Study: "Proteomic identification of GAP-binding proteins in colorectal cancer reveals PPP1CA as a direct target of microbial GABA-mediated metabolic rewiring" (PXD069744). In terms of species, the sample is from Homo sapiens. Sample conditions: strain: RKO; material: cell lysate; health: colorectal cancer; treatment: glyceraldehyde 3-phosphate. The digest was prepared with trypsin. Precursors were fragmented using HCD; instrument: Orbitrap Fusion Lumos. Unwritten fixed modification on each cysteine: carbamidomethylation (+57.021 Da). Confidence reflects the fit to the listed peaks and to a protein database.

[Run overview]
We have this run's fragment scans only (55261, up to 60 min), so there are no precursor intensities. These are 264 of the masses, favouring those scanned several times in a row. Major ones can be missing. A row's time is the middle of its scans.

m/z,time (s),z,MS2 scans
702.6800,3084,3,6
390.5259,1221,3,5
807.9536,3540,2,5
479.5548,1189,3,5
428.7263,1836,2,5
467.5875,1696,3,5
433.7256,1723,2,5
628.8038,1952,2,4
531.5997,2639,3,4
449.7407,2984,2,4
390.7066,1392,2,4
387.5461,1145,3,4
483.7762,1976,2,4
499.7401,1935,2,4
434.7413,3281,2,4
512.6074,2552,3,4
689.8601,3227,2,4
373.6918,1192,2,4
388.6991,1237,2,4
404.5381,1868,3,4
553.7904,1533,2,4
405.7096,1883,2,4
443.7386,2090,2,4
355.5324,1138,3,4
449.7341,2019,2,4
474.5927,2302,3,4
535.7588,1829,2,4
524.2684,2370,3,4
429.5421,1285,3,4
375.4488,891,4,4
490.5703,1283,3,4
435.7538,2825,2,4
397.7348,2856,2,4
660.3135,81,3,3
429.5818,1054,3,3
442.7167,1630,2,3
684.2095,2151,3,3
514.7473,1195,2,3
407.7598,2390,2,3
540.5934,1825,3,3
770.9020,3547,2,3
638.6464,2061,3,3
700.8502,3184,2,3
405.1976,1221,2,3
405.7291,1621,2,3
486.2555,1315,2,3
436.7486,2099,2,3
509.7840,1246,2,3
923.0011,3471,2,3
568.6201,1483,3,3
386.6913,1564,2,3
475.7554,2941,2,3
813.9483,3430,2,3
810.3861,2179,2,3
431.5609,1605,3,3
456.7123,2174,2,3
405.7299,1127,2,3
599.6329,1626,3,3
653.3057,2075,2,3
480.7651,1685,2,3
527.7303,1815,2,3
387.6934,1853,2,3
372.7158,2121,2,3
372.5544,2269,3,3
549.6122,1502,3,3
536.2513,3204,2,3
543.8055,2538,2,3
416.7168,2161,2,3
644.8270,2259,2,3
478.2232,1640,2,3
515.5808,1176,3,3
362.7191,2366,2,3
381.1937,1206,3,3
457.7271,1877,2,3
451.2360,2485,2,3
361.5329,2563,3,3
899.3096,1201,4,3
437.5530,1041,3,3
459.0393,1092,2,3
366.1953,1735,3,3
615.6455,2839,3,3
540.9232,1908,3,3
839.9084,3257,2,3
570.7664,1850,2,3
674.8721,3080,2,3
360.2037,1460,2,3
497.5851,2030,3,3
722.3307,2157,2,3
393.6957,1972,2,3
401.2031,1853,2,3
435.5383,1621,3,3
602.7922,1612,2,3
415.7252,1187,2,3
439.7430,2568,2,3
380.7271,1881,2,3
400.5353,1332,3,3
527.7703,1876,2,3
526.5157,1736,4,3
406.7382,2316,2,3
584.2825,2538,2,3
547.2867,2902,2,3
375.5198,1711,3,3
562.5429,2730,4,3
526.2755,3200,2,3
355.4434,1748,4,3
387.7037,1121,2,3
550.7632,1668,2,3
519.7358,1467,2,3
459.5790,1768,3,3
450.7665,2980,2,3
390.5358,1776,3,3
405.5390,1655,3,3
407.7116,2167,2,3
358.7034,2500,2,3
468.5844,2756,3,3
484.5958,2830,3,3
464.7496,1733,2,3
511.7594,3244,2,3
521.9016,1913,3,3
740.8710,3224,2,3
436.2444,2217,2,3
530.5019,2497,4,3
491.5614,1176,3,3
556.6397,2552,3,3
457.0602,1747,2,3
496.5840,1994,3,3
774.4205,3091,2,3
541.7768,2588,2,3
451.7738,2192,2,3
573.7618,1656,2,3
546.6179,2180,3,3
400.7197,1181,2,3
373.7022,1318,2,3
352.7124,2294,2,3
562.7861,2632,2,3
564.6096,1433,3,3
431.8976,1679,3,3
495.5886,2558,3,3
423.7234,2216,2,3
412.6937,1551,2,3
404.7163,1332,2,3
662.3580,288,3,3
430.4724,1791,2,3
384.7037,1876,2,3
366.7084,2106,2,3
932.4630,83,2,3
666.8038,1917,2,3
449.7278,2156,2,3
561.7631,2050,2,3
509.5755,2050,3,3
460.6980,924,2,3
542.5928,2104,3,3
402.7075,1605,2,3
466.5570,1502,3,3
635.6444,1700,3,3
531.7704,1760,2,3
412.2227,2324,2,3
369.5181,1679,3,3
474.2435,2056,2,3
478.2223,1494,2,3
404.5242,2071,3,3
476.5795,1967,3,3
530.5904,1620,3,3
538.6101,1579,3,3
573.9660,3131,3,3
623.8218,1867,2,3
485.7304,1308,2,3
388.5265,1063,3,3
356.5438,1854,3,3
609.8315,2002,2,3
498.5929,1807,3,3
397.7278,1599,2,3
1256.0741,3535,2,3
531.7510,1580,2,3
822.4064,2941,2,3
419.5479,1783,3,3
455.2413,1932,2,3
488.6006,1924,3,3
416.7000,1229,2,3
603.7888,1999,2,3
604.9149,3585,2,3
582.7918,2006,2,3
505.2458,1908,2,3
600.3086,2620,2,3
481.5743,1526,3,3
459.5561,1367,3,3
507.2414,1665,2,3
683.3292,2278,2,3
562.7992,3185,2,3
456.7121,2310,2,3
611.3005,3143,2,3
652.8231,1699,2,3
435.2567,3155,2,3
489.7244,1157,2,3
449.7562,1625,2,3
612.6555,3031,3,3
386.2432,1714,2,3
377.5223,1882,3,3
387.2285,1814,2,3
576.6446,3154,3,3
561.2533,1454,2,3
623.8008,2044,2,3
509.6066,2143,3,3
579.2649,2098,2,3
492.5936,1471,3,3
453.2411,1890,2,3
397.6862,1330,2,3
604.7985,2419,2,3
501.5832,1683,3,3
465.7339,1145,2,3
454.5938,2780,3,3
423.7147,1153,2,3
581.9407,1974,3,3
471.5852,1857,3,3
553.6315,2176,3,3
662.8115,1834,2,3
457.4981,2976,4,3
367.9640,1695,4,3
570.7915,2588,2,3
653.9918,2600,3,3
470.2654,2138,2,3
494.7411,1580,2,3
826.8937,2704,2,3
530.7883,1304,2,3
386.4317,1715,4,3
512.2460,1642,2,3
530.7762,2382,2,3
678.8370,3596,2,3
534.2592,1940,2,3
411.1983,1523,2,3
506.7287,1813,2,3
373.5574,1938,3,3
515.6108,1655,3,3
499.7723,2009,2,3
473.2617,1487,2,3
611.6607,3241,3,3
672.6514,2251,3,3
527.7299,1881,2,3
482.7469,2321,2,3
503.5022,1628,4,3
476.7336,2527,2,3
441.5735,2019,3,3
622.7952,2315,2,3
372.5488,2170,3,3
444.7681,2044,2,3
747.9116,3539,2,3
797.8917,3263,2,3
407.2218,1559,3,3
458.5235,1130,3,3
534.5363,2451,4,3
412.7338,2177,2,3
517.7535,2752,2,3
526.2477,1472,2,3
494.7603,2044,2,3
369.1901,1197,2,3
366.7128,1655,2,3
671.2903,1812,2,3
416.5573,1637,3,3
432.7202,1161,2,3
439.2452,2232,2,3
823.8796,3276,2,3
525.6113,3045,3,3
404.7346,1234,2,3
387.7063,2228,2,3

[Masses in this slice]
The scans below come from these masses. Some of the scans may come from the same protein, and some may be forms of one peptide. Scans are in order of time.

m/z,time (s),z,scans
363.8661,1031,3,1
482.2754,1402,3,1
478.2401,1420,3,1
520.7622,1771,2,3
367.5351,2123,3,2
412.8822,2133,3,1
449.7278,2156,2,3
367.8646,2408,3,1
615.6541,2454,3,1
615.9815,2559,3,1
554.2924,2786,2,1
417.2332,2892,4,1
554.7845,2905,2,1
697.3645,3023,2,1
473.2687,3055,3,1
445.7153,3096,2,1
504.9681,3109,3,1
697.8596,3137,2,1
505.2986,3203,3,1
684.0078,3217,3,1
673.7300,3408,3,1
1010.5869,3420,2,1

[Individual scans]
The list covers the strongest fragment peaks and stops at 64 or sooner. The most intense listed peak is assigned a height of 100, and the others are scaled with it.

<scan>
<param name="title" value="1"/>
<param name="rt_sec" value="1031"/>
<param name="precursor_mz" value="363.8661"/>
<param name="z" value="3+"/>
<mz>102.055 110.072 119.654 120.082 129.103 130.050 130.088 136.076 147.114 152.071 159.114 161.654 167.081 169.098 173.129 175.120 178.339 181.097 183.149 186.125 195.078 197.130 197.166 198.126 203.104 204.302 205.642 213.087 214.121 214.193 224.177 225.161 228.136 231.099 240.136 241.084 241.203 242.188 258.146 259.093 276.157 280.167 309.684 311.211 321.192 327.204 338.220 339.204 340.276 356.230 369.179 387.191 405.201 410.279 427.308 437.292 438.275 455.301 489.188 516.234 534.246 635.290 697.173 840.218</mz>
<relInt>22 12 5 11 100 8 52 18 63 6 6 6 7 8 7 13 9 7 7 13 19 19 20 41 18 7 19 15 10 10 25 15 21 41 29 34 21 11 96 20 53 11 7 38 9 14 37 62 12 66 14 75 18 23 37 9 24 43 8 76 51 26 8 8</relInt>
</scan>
Best hit: KLNVTEQ(+0.98)EK
Reliability: high
Protein: Alpha-enolase (ENO1, P06733)
Ion assignments:
| m/z | ion |
|---|---|
| 129.103 | y1-H2O |
| 258.146 | y2-H2O |
| 516.234 | y4-H2O |
| 387.191 | y3-H2O |
| 356.230 | b3 |
| 147.114 | y1 |
| 339.204 | b3-NH3 |
| 276.157 | y2 |
| 130.088 | y1-NH3 |
| 534.246 | y4 |
| 455.301 | b4 |
| 231.099 | internal TE |
| 338.220 | b3-H2O |
| 427.308 | a4 |
| 241.084 | internal EQ(+0.98)-H2O |
| 635.290 | y5 |
| 224.177 | b2-H2O |
| 438.275 | b4-NH3 |
| 102.055 | Imm-E |
| 228.136 | internal LN |
| 259.093 | internal EQ(+0.98) |
| 405.201 | y3 |
| 203.104 | y3++ |
| 213.087 | internal TE-H2O |
| 225.161 | b2-NH3 |
| 327.204 | internal LNV |
| 186.125 | internal NV-CO |
| 242.188 | b2 |
| 214.193 | a2 |
| 214.121 | internal NV |
| 437.292 | b4-H2O |
| 489.188 | internal TEQ(+0.98)E |

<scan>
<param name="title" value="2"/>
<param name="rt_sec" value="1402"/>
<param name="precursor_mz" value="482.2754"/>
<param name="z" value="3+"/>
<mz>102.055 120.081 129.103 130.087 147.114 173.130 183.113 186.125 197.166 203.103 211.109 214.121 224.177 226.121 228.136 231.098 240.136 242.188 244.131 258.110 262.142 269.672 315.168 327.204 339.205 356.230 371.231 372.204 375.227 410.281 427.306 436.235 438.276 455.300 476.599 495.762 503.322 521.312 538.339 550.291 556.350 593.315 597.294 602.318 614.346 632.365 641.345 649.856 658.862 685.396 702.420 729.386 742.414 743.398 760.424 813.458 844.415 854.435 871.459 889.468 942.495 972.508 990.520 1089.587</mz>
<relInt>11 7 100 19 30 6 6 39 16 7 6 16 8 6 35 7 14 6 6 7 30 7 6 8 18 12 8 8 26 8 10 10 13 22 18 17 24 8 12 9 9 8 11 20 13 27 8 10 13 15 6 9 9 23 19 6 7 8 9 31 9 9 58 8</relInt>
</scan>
Against scan 1, this peptide measures about 355.23 Da heavier. Recurring here: that scan's b2, b3, b4 and y1. Shifted by that mass: scan 1's y3 to 760.424 (y6 here), y4 to 889.468 (y7 here), y5 to 990.520 (y8 here).
Best hit: KLNVTEQEKIDK
Reliability: high
Protein: Alpha-enolase (ENO1, P06733)
Ion assignments:
| m/z | ion |
|---|---|
| 129.103 | y1-H2O |
| 990.520 | y8 |
| 186.125 | internal NV-CO |
| 228.136 | internal LN |
| 889.468 | y7 |
| 147.114 | y1 |
| 262.142 | y2 |
| 632.365 | y5 |
| 375.227 | y3 |
| 503.322 | y4 |
| 743.398 | y6-NH3 |
| 455.300 | b4 |
| 602.318 | y10++ |
| 130.087 | y1-NH3 |
| 760.424 | y6 |
| 339.205 | b3-NH3 |
| 476.599 | precursor-NH3+++ |
| 495.762 | y8++ |
| 214.121 | internal NV |
| 685.396 | b6 |
| 438.276 | b4-NH3 |
| 658.862 | y11++ |
| 356.230 | b3 |
| 538.339 | b5-H2O |
| 102.055 | Imm-E |
| 649.856 | b11++ |
| 436.235 | y7-H2O++ |
| 427.306 | a4 |
| 972.508 | y8-H2O |
| 742.414 | y6-H2O |
| 942.495 | b8 |
| 871.459 | y7-H2O |
| 556.350 | b5 |
| 327.204 | internal LNV |
| 641.345 | b11-NH3++ |
| 372.204 | y6-NH3++ |
| 1089.587 | y9 |
| 593.315 | y10-H2O++ |
| 224.177 | b2-H2O |
| 371.231 | internal EKI |
| 258.110 | internal EQ |
| 203.103 | internal TE-CO |
| 231.098 | internal TE |
| 269.672 | b5-H2O++ |
| 242.188 | b2 |
| 315.168 | internal NVT |
| 813.458 | b7 |
| 244.131 | y2-H2O |

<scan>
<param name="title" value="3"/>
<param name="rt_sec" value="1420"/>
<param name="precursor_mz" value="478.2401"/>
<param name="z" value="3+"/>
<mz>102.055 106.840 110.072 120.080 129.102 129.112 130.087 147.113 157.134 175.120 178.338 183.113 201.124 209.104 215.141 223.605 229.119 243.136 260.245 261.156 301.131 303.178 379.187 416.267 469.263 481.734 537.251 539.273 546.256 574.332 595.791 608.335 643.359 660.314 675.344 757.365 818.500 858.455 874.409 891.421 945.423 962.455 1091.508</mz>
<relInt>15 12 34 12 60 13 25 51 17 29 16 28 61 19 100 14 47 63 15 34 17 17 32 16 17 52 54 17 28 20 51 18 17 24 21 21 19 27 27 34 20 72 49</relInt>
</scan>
Best hit: LEVQ(+0.98)ATDREENK
Reliability: high
Protein: DNA topoisomerase 1 (TOP1, P11387)
Ion assignments:
| m/z | ion |
|---|---|
| 215.141 | a2 |
| 962.455 | y8 |
| 243.136 | b2 |
| 201.124 | internal EV-CO |
| 129.102 | y1-H2O |
| 537.251 | y9-H2O++ |
| 481.734 | y8++ |
| 595.791 | y10++ |
| 147.113 | y1 |
| 1091.508 | y9 |
| 229.119 | internal EV |
| 891.421 | y7 |
| 261.156 | y2 |
| 546.256 | y9++ |
| 874.409 | y7-NH3 |
| 130.087 | y1-NH3 |
| 660.314 | y11++ |
| 675.344 | y5 |
| 945.423 | y8-NH3 |
| 102.055 | Imm-E |

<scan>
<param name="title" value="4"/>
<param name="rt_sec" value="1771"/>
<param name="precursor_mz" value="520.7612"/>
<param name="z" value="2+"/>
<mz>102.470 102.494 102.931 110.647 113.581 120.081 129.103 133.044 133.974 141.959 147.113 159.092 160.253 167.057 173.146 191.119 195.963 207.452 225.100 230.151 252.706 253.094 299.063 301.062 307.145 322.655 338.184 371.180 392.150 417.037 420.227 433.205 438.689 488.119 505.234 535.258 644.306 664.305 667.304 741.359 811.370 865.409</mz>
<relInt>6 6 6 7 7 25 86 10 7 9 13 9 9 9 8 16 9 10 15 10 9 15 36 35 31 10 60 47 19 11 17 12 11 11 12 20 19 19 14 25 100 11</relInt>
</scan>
Best hit: TKFEN(+0.98)LCK
Reliability: high
Protein: Heat shock protein HSP 90-alpha (HSP90AA1, P07900) (or a close relative)
Ion assignments:
| m/z | ion |
|---|---|
| 811.370 | y6 |
| 129.103 | y1-H2O |
| 307.145 | y2 |
| 120.081 | Imm-F |
| 535.258 | y4 |
| 664.305 | y5 |
| 392.150 | internal FEN(+0.98) |
| 420.227 | y3 |
| 147.113 | y1 |
| 505.234 | internal FEN(+0.98)L |
| 230.151 | b2 |
| 133.044 | Imm-C(cam) |

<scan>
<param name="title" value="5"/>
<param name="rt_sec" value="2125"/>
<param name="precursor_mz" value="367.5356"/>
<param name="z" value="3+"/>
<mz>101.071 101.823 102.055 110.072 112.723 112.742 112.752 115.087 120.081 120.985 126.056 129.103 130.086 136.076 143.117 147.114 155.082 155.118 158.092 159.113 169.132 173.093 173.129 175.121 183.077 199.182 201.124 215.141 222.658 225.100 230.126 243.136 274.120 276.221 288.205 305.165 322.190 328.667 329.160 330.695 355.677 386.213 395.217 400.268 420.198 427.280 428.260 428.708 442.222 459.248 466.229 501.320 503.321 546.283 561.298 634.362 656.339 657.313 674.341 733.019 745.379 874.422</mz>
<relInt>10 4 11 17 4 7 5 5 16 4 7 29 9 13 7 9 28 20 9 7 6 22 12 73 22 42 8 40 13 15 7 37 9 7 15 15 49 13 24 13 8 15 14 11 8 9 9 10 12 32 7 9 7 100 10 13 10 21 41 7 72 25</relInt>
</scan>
Best hit: LLEAQSHFR
Reliability: high
Protein: Spectrin alpha chain, non-erythrocytic 1 (SPTAN1, Q13813)
Ion assignments:
| m/z | ion |
|---|---|
| 546.283 | y4 |
| 175.121 | y1 |
| 745.379 | y6 |
| 322.190 | y2 |
| 199.182 | a2 |
| 674.341 | y5 |
| 215.141 | internal LE-CO |
| 243.136 | internal LE |
| 459.248 | y3 |
| 874.422 | y7 |
| 329.160 | y5-NH3++ |
| 657.313 | y5-NH3 |
| 110.072 | Imm-H |
| 120.081 | Imm-F |
| 305.165 | y2-NH3 |
| 225.100 | internal SH |
| 328.667 | y5-H2O++ |
| 442.222 | y3-NH3 |
| 102.055 | Imm-E |
| 656.339 | y5-H2O |
| 101.071 | Imm-Q |
| 428.708 | y7-H2O++ |
| 158.092 | y1-NH3 |
| 230.126 | y3++ |

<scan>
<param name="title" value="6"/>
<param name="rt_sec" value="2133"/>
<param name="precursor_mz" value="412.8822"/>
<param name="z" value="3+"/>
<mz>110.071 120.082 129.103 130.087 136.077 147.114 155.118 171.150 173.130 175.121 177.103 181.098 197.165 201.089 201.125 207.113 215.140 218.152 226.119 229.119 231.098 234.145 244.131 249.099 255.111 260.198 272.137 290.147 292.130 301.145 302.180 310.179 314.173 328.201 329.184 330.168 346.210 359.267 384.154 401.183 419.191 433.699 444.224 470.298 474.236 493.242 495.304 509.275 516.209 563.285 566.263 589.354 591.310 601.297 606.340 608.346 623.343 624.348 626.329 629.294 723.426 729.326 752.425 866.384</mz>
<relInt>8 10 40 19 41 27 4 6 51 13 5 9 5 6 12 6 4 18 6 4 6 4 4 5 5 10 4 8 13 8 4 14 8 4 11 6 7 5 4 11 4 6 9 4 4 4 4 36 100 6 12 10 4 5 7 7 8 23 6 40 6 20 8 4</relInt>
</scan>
Best hit: DREDLVYQAK
Reliability: high
Protein: 14-3-3 protein epsilon (YWHAE, P62258)
Ion assignments:
| m/z | ion |
|---|---|
| 516.209 | b4 |
| 136.077 | Imm-Y |
| 129.103 | y1-H2O |
| 629.294 | b5 |
| 509.275 | y4 |
| 147.114 | y1 |
| 130.087 | y1-NH3 |
| 218.152 | y2 |
| 292.130 | internal YQ |
| 201.125 | y2-NH3 |
| 401.183 | b3 |
| 329.184 | y3-NH3 |
| 608.346 | y5 |
| 346.210 | y3 |
| 601.297 | a5 |
| 255.111 | b2-NH3 |
| 328.201 | y3-H2O |
| 229.119 | internal DL |
| 384.154 | b3-NH3 |
| 272.137 | b2 |

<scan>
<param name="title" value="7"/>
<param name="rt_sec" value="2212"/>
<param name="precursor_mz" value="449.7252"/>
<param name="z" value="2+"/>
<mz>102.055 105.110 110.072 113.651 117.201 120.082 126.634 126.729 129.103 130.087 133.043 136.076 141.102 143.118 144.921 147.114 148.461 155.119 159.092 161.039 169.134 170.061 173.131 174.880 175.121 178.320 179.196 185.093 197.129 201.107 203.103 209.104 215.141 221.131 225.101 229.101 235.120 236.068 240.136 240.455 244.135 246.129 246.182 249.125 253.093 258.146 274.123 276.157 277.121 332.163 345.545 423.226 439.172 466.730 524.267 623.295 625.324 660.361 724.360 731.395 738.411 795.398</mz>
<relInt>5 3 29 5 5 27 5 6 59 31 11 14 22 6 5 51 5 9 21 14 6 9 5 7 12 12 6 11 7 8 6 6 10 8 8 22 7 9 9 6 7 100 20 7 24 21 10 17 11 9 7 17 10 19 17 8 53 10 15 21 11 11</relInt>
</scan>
Best hit: CITTFEK
Reliability: high
Protein: Cleavage stimulation factor subunit 1 (CSTF1, Q05048)
Ion assignments:
| m/z | ion |
|---|---|
| 246.129 | a2 |
| 129.103 | y1-H2O |
| 625.324 | y5 |
| 147.114 | y1 |
| 130.087 | y1-NH3 |
| 120.082 | Imm-F |
| 258.146 | y2-H2O |
| 423.226 | y3 |
| 524.267 | y4 |
| 276.157 | y2 |
| 133.043 | a1 |
| 738.411 | y6 |
| 274.123 | b2 |
| 623.295 | b5 |
| 102.055 | Imm-E |

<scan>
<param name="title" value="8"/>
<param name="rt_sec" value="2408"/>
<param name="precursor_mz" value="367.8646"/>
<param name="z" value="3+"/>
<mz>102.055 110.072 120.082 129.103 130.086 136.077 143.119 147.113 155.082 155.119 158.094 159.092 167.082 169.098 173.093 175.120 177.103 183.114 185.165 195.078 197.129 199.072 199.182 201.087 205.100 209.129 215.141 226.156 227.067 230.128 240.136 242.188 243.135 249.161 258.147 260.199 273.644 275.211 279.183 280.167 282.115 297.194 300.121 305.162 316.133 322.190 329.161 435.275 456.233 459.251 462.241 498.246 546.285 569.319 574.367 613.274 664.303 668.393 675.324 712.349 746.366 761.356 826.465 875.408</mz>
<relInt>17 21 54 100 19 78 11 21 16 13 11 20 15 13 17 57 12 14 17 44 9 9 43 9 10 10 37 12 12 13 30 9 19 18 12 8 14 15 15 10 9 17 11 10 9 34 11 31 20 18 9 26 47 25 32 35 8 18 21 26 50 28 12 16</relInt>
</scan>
Against scan 5, this peptide measures about 0.99 Da heavier. Shared peaks include that scan's y1, y2, y3, y3++ and y4. Moved by the same mass: scan 5's y5 to 675.324, y6 to 746.366, y7 to 875.408.
Best hit: LLEAQ(+0.98)SHFR
Reliability: high
Protein: Spectrin alpha chain, non-erythrocytic 1 (SPTAN1, Q13813)
Ion assignments:
| m/z | ion |
|---|---|
| 175.120 | y1 |
| 120.082 | Imm-F |
| 746.366 | y6 |
| 546.285 | y4 |
| 199.182 | a2 |
| 322.190 | y2 |
| 110.072 | Imm-H |
| 675.324 | y5 |
| 459.251 | y3 |
| 102.055 | Imm-E |
| 875.408 | y7 |
| 273.644 | y4++ |
| 230.128 | y3++ |
| 158.094 | y1-NH3 |
| 329.161 | y5-H2O++ |
| 305.162 | y2-NH3 |

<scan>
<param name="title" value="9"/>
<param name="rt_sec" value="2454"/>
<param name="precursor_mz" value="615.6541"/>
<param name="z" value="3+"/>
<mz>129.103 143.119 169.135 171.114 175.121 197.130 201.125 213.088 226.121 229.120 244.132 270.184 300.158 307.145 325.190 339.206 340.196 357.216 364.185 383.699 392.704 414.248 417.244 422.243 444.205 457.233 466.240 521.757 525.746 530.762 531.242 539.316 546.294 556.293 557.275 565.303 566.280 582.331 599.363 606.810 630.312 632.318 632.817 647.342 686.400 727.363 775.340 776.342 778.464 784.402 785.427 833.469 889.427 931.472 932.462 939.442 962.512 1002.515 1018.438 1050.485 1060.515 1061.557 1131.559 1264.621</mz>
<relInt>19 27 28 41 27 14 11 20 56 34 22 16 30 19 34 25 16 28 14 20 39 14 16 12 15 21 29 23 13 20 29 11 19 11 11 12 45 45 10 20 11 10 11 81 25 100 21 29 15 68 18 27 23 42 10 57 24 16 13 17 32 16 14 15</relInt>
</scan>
Best hit: DKLPQPVQPDPVSHCK
Reliability: high
Protein: Integrin beta-1 (ITGB1, P05556)
Ion assignments:
| m/z | ion |
|---|---|
| 727.363 | y6 |
| 939.442 | y8 |
| 226.121 | b2-H2O |
| 582.331 | b5 |
| 325.190 | internal QPV |
| 531.242 | y4 |
| 357.216 | b3 |
| 339.206 | b3-H2O |
| 244.132 | b2 |
| 307.145 | y2 |
| 129.103 | y1-H2O |
| 1050.485 | y9-NH3 |
| 340.196 | b6++ |
| 444.205 | y3 |
| 364.185 | y6++ |
| 525.746 | y9-NH3++ |
| 422.243 | internal PQPV |
| 565.303 | b5-NH3 |
| 632.817 | y11++ iso1 |
| 630.312 | y5 |
| 632.318 | y11++ |

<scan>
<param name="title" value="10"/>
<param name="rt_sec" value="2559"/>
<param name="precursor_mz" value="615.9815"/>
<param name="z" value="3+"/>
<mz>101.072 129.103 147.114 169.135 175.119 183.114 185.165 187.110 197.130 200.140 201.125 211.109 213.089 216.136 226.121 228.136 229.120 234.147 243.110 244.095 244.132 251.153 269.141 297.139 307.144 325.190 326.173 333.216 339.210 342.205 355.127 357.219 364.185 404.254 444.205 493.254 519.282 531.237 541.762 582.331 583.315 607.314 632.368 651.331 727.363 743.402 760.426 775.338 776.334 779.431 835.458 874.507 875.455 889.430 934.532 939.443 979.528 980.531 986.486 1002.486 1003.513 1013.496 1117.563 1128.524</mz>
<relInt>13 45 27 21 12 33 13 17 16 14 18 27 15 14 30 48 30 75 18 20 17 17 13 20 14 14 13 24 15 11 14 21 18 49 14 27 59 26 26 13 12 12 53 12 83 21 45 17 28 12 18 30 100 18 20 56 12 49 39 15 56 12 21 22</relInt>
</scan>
Compared with scan 9, this peptide measures about 0.98 Da heavier. Shared peaks include scan 9's b2, b3, y2, y3, y4, y6, y6++ and y8. Shifted by that mass: that scan's b5 to 583.315.
Best hit: DKLPQ(+0.98)PVQPDPVSHCK
Reliability: fairly high
Runners-up: DKLPQPVQ(+0.98)PDPVSHCK (very low)
The fragments leave the site open.
Protein: Integrin beta-1 (ITGB1, P05556)
Ion assignments, taking the likeliest candidate:
| m/z | ion |
|---|---|
| 727.363 | y6 |
| 939.443 | y8 |
| 129.103 | y1-H2O |
| 226.121 | b2-H2O |
| 147.114 | y1 |
| 531.237 | y4 |
| 357.219 | b3 |
| 364.185 | y6++ |
| 244.132 | b2 |
| 339.210 | b3-H2O |
| 325.190 | internal PVQ |
| 307.144 | y2 |
| 216.136 | a2 |
| 444.205 | y3 |
| 101.072 | Imm-Q |
| 326.173 | internal Q(+0.98)PV |
| 779.431 | b7 |
| 583.315 | b5 |

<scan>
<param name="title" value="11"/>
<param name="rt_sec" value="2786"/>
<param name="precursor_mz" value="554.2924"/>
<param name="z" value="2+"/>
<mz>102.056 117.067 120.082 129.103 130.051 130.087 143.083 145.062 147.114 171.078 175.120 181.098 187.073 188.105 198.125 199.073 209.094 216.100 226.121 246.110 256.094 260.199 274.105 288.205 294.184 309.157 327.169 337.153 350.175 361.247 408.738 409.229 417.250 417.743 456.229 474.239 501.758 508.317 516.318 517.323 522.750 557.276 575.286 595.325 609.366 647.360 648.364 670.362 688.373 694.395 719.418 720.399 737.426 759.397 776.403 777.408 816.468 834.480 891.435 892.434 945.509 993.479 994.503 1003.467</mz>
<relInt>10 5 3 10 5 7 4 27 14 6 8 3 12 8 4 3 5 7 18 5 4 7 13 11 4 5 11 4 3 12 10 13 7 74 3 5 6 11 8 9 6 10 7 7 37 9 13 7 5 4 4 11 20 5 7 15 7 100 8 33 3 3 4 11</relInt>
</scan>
Best hit: SGEPQTFTLK
Reliability: high
Protein: Integrin beta-1 (ITGB1, P05556)
Ion assignments:
| m/z | ion |
|---|---|
| 834.480 | y7 |
| 417.743 | y7++ |
| 609.366 | y5 |
| 145.062 | b2 |
| 737.426 | y6 |
| 226.121 | internal PQ |
| 147.114 | y1 |
| 274.105 | b3 |
| 409.229 | y7-NH3++ |
| 361.247 | y3 |
| 187.073 | internal GE |
| 720.399 | y6-NH3 |
| 508.317 | y4 |
| 327.169 | internal PQT |
| 129.103 | y1-H2O |
| 408.738 | y7-H2O++ |
| 102.056 | Imm-E |
| 575.286 | internal PQTFT |
| 816.468 | y7-H2O |
| 260.199 | y2 |
| 130.087 | y1-NH3 |
| 688.373 | internal PQTFTL |
| 309.157 | internal PQT-H2O |
| 246.110 | a3 |
| 117.067 | a2 |
| 474.239 | internal PQTF |
| 198.125 | internal PQ-CO |
| 719.418 | y6-H2O |
| 256.094 | b3-H2O |
| 120.082 | Imm-F |
| 945.509 | y8-H2O |
| 350.175 | internal TFT |
Probably mixed in: NTDEMVELR [z=2] - y1 175.120, b2 216.100, y2 288.205, y3 417.250, y4 516.318, y5 647.360, y6 776.403, y7 891.435

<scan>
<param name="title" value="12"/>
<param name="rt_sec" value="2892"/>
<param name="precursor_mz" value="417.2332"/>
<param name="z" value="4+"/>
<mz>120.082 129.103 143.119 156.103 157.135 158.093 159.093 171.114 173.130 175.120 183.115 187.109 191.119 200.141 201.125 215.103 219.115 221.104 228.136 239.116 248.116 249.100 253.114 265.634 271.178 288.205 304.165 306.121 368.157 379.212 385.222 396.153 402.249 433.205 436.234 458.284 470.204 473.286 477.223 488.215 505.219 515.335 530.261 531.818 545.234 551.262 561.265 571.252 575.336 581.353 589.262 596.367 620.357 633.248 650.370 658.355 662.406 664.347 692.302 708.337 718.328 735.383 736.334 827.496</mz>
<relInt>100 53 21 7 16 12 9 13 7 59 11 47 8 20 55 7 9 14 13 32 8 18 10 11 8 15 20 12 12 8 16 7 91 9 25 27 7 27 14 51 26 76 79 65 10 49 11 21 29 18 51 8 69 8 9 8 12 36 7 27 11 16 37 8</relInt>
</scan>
Best hit: HTEHVFALRPVGFR
Reliability: high
Protein: Integrin beta-5 (ITGB5, P18084)
Ion assignments:
| m/z | ion |
|---|---|
| 120.082 | Imm-F |
| 531.818 | y9++ |
| 175.120 | y1 |
| 239.116 | b2 |
| 575.336 | y5 |
| 458.284 | y8++ |
| 505.219 | b4 |
| 581.353 | y10++ |
| 221.104 | b2-H2O |
| 477.223 | a4 |
| 368.157 | b3 |
| 158.093 | y1-NH3 |
| 253.114 | b4++ |
| 827.496 | y7-NH3 |
| 379.212 | y3 |

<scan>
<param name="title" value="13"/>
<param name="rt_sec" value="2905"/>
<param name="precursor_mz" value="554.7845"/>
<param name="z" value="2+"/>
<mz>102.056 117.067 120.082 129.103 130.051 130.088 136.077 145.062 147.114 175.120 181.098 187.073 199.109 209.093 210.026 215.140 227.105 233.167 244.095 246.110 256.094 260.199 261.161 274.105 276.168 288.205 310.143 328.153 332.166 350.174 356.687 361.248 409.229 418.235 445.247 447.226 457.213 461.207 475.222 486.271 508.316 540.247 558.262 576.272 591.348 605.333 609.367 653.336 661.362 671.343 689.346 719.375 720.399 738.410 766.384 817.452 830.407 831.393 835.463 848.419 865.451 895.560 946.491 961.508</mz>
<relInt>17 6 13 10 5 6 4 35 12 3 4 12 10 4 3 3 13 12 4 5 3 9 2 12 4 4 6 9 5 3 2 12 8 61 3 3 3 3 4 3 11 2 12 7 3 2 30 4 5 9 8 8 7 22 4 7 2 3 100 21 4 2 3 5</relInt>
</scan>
Compared with scan 11, this peptide measures about 0.98 Da heavier. The peaks in common include scan 11's b2, b3, y1, y2, y3, y4 and y5. Shifted by that mass, divided by the ion's charge: that scan's y6 to 738.410, y7 to 835.463, y7++ to 418.235.
Best hit: SGEPQ(+0.98)TFTLK
Reliability: high
Protein: Integrin beta-1 (ITGB1, P05556)
Ion assignments:
| m/z | ion |
|---|---|
| 835.463 | y7 |
| 418.235 | y7++ |
| 145.062 | b2 |
| 609.367 | y5 |
| 738.410 | y6 |
| 102.056 | Imm-E |
| 120.082 | Imm-F |
| 227.105 | internal EP |
| 274.105 | b3 |
| 361.248 | y3 |
| 187.073 | internal GE |
| 147.114 | y1 |
| 508.316 | y4 |
| 129.103 | y1-H2O |
| 199.109 | internal EP-CO |
| 260.199 | y2 |
| 328.153 | internal PQ(+0.98)T |
| 409.229 | y7-H2O++ |
| 576.272 | internal PQ(+0.98)TFT |
| 720.399 | y6-H2O |
| 817.452 | y7-H2O |
| 130.088 | y1-NH3 |
| 310.143 | internal PQ(+0.98)T-H2O |
| 117.067 | a2 |
| 246.110 | a3 |
| 332.166 | internal TFT-H2O |
| 475.222 | internal PQ(+0.98)TF |
| 209.093 | internal EP-H2O |
| 350.174 | internal TFT |
| 256.094 | b3-H2O |
| 946.491 | y8-H2O |
| 215.140 | internal TL |

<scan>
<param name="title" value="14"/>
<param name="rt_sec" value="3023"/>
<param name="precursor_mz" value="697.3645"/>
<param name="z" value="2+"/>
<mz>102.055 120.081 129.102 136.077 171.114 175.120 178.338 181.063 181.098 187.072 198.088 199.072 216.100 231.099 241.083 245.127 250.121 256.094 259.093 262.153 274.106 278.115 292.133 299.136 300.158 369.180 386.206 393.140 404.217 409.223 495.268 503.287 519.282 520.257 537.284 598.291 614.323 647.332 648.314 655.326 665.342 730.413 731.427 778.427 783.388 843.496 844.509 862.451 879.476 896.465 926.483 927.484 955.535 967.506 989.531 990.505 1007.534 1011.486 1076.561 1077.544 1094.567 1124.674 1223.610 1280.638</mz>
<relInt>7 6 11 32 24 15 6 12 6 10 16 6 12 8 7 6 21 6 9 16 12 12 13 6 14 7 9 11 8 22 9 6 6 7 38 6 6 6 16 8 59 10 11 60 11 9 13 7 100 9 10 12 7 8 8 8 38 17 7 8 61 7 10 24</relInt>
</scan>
Best hit: LGESQTLQQFSR
Reliability: high
Protein: Spectrin alpha chain, non-erythrocytic 1 (SPTAN1, Q13813)
Ion assignments:
| m/z | ion |
|---|---|
| 879.476 | y7 |
| 1094.567 | y9 |
| 778.427 | y6 |
| 665.342 | y5 |
| 537.284 | y4 |
| 1007.534 | y8 |
| 1280.638 | y11 |
| 171.114 | b2 |
| 409.223 | y3 |
| 648.314 | y5-NH3 |
| 262.153 | y2 |
| 198.088 | internal SQ-H2O |
| 175.120 | y1 |
| 300.158 | b3 |
| 216.100 | internal SQ |
| 274.106 | internal GES |
| 187.072 | internal GE |
| 1223.610 | y10 |
| 495.268 | y8-H2O++ |
| 1077.544 | y9-NH3 |
| 989.531 | y8-H2O |
| 990.505 | y8-NH3 |
| 862.451 | y7-NH3 |
| 520.257 | y4-NH3 |
| 102.055 | Imm-E |
| 369.180 | b4-H2O |
| 1076.561 | y9-H2O |
| 647.332 | y5-H2O |
| 598.291 | b6-H2O |
| 256.094 | internal GES-H2O |
| 120.081 | Imm-F |
| 245.127 | y2-NH3 |

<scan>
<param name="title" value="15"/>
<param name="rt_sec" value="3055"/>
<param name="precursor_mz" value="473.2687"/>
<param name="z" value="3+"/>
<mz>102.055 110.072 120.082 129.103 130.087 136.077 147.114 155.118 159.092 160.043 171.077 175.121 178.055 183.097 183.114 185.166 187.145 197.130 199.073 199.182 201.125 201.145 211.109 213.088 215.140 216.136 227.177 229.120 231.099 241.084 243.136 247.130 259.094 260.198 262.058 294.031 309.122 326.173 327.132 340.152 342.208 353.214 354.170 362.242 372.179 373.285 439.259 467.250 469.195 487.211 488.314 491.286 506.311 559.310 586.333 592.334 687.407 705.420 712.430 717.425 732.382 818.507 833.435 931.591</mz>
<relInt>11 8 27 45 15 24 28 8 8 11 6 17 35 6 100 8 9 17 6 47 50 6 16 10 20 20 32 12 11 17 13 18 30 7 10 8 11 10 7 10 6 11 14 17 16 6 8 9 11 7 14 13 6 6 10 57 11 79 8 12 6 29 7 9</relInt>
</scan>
Best hit: EVEELILTESKK
Reliability: high
Protein: Apoptosis inhibitor 5 (API5, Q9BZZ5)
Ion assignments:
| m/z | ion |
|---|---|
| 705.420 | y6 |
| 592.334 | y5 |
| 201.125 | a2 |
| 129.103 | y1-H2O |
| 818.507 | y7 |
| 147.114 | y1 |
| 362.242 | y3 |
| 372.179 | internal EEL |
| 211.109 | b2-H2O |
| 130.087 | y1-NH3 |
| 354.170 | internal EEL-H2O |
| 491.286 | y4 |
| 229.120 | b2 |
| 687.407 | y6-H2O |
| 353.214 | y6++ |
| 102.055 | a1 |
| 469.195 | b4-H2O |
| 340.152 | b3-H2O |
| 586.333 | y10-H2O++ |
| 931.591 | y8 |
| 487.211 | b4 |

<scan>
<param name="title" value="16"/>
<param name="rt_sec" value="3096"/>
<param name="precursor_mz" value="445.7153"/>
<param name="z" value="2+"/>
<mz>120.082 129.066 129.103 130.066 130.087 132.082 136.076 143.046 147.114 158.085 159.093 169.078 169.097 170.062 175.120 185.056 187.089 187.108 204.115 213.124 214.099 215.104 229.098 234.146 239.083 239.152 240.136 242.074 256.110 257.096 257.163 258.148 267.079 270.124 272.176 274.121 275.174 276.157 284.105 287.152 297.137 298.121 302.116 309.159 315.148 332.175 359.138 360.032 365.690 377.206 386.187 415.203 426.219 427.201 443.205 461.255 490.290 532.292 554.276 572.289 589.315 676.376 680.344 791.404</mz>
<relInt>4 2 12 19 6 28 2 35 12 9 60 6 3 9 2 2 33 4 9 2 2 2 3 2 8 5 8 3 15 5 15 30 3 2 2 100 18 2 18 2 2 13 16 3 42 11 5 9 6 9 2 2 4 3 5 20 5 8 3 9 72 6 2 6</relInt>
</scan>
Best hit: DWGAWQK
Reliability: high
Protein: Alpha-enolase (ENO1, P06733)
Ion assignments:
| m/z | ion |
|---|---|
| 274.121 | a2 |
| 589.315 | y5 |
| 159.093 | Imm-W |
| 315.148 | internal WQ |
| 258.148 | y2-NH3 |
| 461.255 | y3 |
| 275.174 | y2 |
| 284.105 | b2-H2O |
| 302.116 | b2 |
| 257.163 | y2-H2O |
| 129.103 | y1-H2O |
| 147.114 | y1 |
| 572.289 | y5-NH3 |
| 532.292 | y4 |
| 130.087 | y1-NH3 |
| 359.138 | b3 |
| 443.205 | internal GAWQ |
| 386.187 | internal AWQ |
| 287.152 | internal WQ-CO |
| 129.066 | internal GA |

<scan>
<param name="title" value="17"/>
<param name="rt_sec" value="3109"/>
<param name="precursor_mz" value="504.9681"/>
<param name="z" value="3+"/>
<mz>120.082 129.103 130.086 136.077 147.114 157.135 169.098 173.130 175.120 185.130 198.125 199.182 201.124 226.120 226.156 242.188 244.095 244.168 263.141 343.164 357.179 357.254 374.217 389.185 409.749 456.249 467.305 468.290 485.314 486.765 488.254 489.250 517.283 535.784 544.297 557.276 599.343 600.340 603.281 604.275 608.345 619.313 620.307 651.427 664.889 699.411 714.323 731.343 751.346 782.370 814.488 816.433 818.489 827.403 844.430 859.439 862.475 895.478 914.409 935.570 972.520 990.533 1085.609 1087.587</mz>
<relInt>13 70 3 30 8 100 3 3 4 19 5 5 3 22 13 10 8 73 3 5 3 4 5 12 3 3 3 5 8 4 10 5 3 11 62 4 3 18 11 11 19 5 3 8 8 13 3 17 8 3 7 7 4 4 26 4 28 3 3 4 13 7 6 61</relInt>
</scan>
Best hit: AIIKPQYVDQIPK
Reliability: high
Protein: ATP-binding cassette sub-family E member 1 (ABCE1, P61221)
Ion assignments:
| m/z | ion |
|---|---|
| 157.135 | a2 |
| 244.168 | y2 |
| 129.103 | y1-H2O |
| 544.297 | y9++ |
| 1087.587 | y9 |
| 136.077 | Imm-Y |
| 862.475 | y7 |
| 226.120 | internal PQ |
| 608.345 | y10++ |
| 185.130 | b2 |
| 600.340 | y5 |
| 731.343 | internal PQYVDQ |
| 972.520 | y8-H2O |
| 699.411 | y6 |
| 226.156 | y2-H2O |
| 389.185 | internal PQY |
| 603.281 | internal PQYVD |
| 535.784 | y9-NH3++ |
| 242.188 | internal IK |
| 488.254 | internal PQYV |
| 485.314 | y4 |
| 664.889 | y11++ |
| 244.095 | internal DQ |
| 651.427 | b6 |
| 147.114 | y1 |
| 990.533 | y8 |
| 814.488 | b7 |
| 343.164 | internal VDQ |
| 468.290 | y4-NH3 |
| 198.125 | internal PQ-CO |
| 357.254 | y3 |
| 486.765 | y8-H2O++ |
| 467.305 | y4-H2O |
| 456.249 | internal VDQI |
| 517.283 | internal KPQY |
| 599.343 | y10-H2O++ |
| 130.086 | y1-NH3 |
| 357.179 | internal DQI |
| 263.141 | internal YV |

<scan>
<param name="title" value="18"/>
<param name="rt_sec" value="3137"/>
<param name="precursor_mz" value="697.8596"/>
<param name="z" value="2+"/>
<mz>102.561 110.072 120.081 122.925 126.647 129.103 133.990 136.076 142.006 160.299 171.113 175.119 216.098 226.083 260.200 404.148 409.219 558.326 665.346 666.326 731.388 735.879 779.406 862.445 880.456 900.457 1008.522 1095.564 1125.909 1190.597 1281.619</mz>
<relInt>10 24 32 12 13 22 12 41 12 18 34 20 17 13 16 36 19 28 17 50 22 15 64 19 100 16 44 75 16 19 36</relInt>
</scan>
Compared with scan 14, the neutral mass is about 0.99 Da heavier. The peaks in common include that scan's b2, y1 and y3. Shifted by that mass: that scan's y5 to 666.326, y6 to 779.406, y7 to 880.456, y8 to 1008.522, y9 to 1095.564.
Best hit: LGESQTLQQ(+0.98)FSR
Reliability: low
Runners-up: LGESQTLQ(+0.98)QFSR (very low)
The fragments leave the site open.
Protein: Spectrin alpha chain, non-erythrocytic 1 (SPTAN1, Q13813)
Ion assignments, taking the likeliest candidate:
| m/z | ion |
|---|---|
| 880.456 | y7 |
| 1095.564 | y9 |
| 779.406 | y6 |
| 666.326 | y5 |
| 1008.522 | y8 |
| 1281.619 | y11 |
| 171.113 | b2 |
| 120.081 | Imm-F |
| 175.119 | y1 |
| 409.219 | y3 |
| 862.445 | y7-H2O |
| 216.098 | internal SQ |

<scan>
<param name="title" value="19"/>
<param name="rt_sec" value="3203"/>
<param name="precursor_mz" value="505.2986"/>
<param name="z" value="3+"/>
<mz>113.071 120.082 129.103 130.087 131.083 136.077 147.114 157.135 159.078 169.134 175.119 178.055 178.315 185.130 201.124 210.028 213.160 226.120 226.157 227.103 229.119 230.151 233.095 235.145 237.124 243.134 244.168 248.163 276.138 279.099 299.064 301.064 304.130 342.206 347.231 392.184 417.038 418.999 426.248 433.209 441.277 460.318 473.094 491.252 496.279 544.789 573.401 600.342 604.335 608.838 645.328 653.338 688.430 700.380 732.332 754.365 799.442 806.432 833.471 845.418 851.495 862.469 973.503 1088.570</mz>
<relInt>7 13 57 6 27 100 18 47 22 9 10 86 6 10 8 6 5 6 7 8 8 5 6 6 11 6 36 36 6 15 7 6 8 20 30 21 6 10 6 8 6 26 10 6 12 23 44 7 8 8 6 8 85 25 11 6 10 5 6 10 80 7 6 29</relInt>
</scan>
Relative to scan 17, this peptide measures about 0.99 Da heavier. Shared peaks include that scan's b2, y1, y2, y5 and y7. Shifted by that mass, divided by the ion's charge: that scan's y9 to 1088.570, y9++ to 544.789, y10++ to 608.838.
Best hit: AIIKPQ(+0.98)YVDQIPK
Reliability: fairly high
Protein: ATP-binding cassette sub-family E member 1 (ABCE1, P61221)
Ion assignments:
| m/z | ion |
|---|---|
| 136.077 | Imm-Y |
| 129.103 | y1-H2O |
| 157.135 | a2 |
| 244.168 | y2 |
| 1088.570 | y9 |
| 544.789 | y9++ |
| 392.184 | internal Q(+0.98)YV |
| 147.114 | y1 |
| 185.130 | b2 |
| 608.838 | y10++ |
| 226.157 | y2-H2O |
| 600.342 | y5 |
| 862.469 | y7 |
| 130.087 | y1-NH3 |
| 973.503 | y8-H2O |

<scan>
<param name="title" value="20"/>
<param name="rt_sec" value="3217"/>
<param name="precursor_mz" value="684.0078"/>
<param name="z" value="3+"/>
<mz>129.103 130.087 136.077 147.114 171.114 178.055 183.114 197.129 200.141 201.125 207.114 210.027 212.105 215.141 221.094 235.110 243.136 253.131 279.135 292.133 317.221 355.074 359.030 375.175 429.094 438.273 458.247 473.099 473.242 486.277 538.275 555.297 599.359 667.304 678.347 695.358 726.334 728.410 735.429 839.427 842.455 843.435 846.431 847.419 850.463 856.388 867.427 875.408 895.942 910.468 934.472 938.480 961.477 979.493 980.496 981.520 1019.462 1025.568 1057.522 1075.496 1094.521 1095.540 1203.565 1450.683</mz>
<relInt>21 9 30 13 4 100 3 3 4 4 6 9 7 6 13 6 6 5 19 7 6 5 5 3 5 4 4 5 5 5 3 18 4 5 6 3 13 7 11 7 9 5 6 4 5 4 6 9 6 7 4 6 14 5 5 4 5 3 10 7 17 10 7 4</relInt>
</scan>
Best hit: KAGTQIEN(+0.98)IDEDFRDGLK
Reliability: medium
Runners-up: KAGTQIENIDEDFRDGLK picked at isotope +1 (very low)
The 1 Da shift has two readings: isotope or deamidation.
Protein: Alpha-actinin-4 (ACTN4, O43707)
Ion assignments, taking the likeliest candidate:
| m/z | ion |
|---|---|
| 129.103 | y1-H2O |
| 1094.521 | y9 |
| 961.477 | y17++ |
| 147.114 | y1 |
| 726.334 | y12++ |
| 735.429 | y6 |
| 130.087 | y1-NH3 |
| 728.410 | b7 |
| 678.347 | precursor-NH3+++ |
| 867.427 | b15++ |
| 317.221 | y3 |
| 486.277 | b5 |
| 980.496 | y8 iso1 |
| 843.435 | b8 |
| 979.493 | y8 |
| 850.463 | y7 |
| 599.359 | b6 |
| 200.141 | b2 |
| 183.114 | b2-NH3 |

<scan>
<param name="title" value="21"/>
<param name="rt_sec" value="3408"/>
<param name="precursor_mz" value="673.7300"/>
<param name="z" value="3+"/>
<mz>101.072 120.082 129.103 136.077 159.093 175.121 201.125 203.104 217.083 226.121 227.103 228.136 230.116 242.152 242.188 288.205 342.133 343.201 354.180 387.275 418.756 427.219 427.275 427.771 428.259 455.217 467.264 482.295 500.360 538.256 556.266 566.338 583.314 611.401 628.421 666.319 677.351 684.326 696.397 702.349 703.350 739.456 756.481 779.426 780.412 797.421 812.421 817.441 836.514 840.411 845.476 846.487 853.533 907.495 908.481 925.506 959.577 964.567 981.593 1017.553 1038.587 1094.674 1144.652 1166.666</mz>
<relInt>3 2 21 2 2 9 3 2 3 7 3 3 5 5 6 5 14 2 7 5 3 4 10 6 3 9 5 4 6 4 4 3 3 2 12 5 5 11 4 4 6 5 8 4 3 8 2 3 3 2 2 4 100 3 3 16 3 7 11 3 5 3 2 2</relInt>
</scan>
Best hit: LKPEDITQIQPQQLVLR
Reliability: high
Protein: Integrin beta-1 (ITGB1, P05556)
Ion assignments:
| m/z | ion |
|---|---|
| 853.533 | y7 |
| 925.506 | b8 |
| 342.133 | internal PED |
| 628.421 | y5 |
| 684.326 | internal PEDITQ |
| 981.593 | y8 |
| 455.217 | internal PEDI |
| 175.121 | y1 |
| 756.481 | y6 |
| 964.567 | y8-NH3 |
| 226.121 | internal QP |
| 354.180 | internal QPQ |
| 500.360 | y4 |
| 242.188 | b2 |
| 739.456 | y6-NH3 |
| 288.205 | y2 |
| 230.116 | internal TQ |
| 1038.587 | b9 |
| 387.275 | y3 |
| 242.152 | internal QI |
| 467.264 | internal QIQP |
| 556.266 | internal PEDIT |
| 696.397 | b6 |
| 101.072 | Imm-Q |
| 583.314 | b5 |
| 227.103 | internal PE |
| 908.481 | b8-NH3 |
| 1094.674 | y9 |
| 907.495 | b8-H2O |
| 566.338 | internal PQQLV |
| 418.756 | y7-NH3++ |
| 343.201 | internal ITQ |

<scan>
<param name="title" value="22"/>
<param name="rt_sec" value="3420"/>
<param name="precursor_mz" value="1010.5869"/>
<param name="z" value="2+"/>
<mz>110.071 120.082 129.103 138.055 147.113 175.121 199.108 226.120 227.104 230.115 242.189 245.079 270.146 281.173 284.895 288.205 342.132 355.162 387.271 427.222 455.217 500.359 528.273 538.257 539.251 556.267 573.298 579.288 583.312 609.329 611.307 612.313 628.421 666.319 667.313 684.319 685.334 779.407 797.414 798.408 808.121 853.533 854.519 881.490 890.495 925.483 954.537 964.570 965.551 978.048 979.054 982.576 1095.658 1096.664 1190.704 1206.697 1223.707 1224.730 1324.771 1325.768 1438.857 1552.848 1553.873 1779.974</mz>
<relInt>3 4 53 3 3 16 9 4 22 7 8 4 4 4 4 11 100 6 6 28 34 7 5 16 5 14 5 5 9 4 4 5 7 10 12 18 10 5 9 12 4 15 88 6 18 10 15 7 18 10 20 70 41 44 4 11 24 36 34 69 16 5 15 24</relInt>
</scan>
Relative to scan 21, the neutral mass is about 0.99 Da heavier. Shared peaks include scan 21's b2, b5, y1, y2, y3, y4 and y5. Shifted by that mass: that scan's y7 to 854.519, y8 to 982.576, y9 to 1095.658.
Best hit: LKPEDITQIQPQ(+0.98)QLVLR
Reliability: fairly high
Protein: Integrin beta-1 (ITGB1, P05556)
Ion assignments:
| m/z | ion |
|---|---|
| 342.132 | internal PED |
| 854.519 | y7 |
| 982.576 | y8 |
| 1096.664 | y9 iso1 |
| 1095.658 | y9 |
| 455.217 | internal PEDI |
| 1324.771 | y11 |
| 1223.707 | y10 |
| 965.551 | y8-NH3 |
| 175.121 | y1 |
| 556.267 | internal PEDIT |
| 288.205 | y2 |
| 1206.697 | y10-NH3 |
| 583.312 | b5 |
| 242.189 | b2 |
| 500.359 | y4 |
| 628.421 | y5 |
| 355.162 | internal QPQ(+0.98) |
| 387.271 | y3 |
| 881.490 | y15-NH3++ |
| 1552.848 | y13 |

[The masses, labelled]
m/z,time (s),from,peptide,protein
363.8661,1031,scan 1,KLNVTEQ(+0.98)EK,ENO1
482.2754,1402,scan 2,KLNVTEQEKIDK,ENO1
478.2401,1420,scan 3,LEVQ(+0.98)ATDREENK,TOP1
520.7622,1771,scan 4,TKFEN(+0.98)LCK,HSP90AA1 (or a close relative)
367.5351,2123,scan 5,LLEAQSHFR,SPTAN1
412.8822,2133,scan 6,DREDLVYQAK,YWHAE
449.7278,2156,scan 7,CITTFEK,CSTF1
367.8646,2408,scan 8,LLEAQ(+0.98)SHFR,SPTAN1
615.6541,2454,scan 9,DKLPQPVQPDPVSHCK,ITGB1
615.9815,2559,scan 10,DKLPQ(+0.98)PVQPDPVSHCK (site uncertain),ITGB1
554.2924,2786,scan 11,SGEPQTFTLK,ITGB1
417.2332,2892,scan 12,HTEHVFALRPVGFR,ITGB5
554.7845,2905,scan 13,SGEPQ(+0.98)TFTLK,ITGB1
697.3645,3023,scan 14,LGESQTLQQFSR,SPTAN1
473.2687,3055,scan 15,EVEELILTESKK,API5
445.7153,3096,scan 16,DWGAWQK,ENO1
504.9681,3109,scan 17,AIIKPQYVDQIPK,ABCE1
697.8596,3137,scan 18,LGESQTLQQ(+0.98)FSR (site uncertain),SPTAN1
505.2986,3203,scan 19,AIIKPQ(+0.98)YVDQIPK,ABCE1
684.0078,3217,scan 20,KAGTQIEN(+0.98)IDEDFRDGLK (uncertain),ACTN4
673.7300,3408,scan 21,LKPEDITQIQPQQLVLR,ITGB1
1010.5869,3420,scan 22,LKPEDITQIQPQ(+0.98)QLVLR,ITGB1

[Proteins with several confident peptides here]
- Scans 1, 2 and 16: 3 peptides of Alpha-enolase (ENO1, P06733). These scans cover residues 81-92 and 300-306 of its 434 residues.
- Scans 5, 8, 14 and 18: 2 peptides of Spectrin alpha chain, non-erythrocytic 1 (SPTAN1, Q13813). These scans cover residues 1547-1558 and 2079-2087 of its 2472 residues.
- Scans 9, 10, 11, 13, 21 and 22: 3 peptides of Integrin beta-1 (ITGB1, P05556). These scans cover residues 106-122, 125-134 and 677-692 of its 798 residues.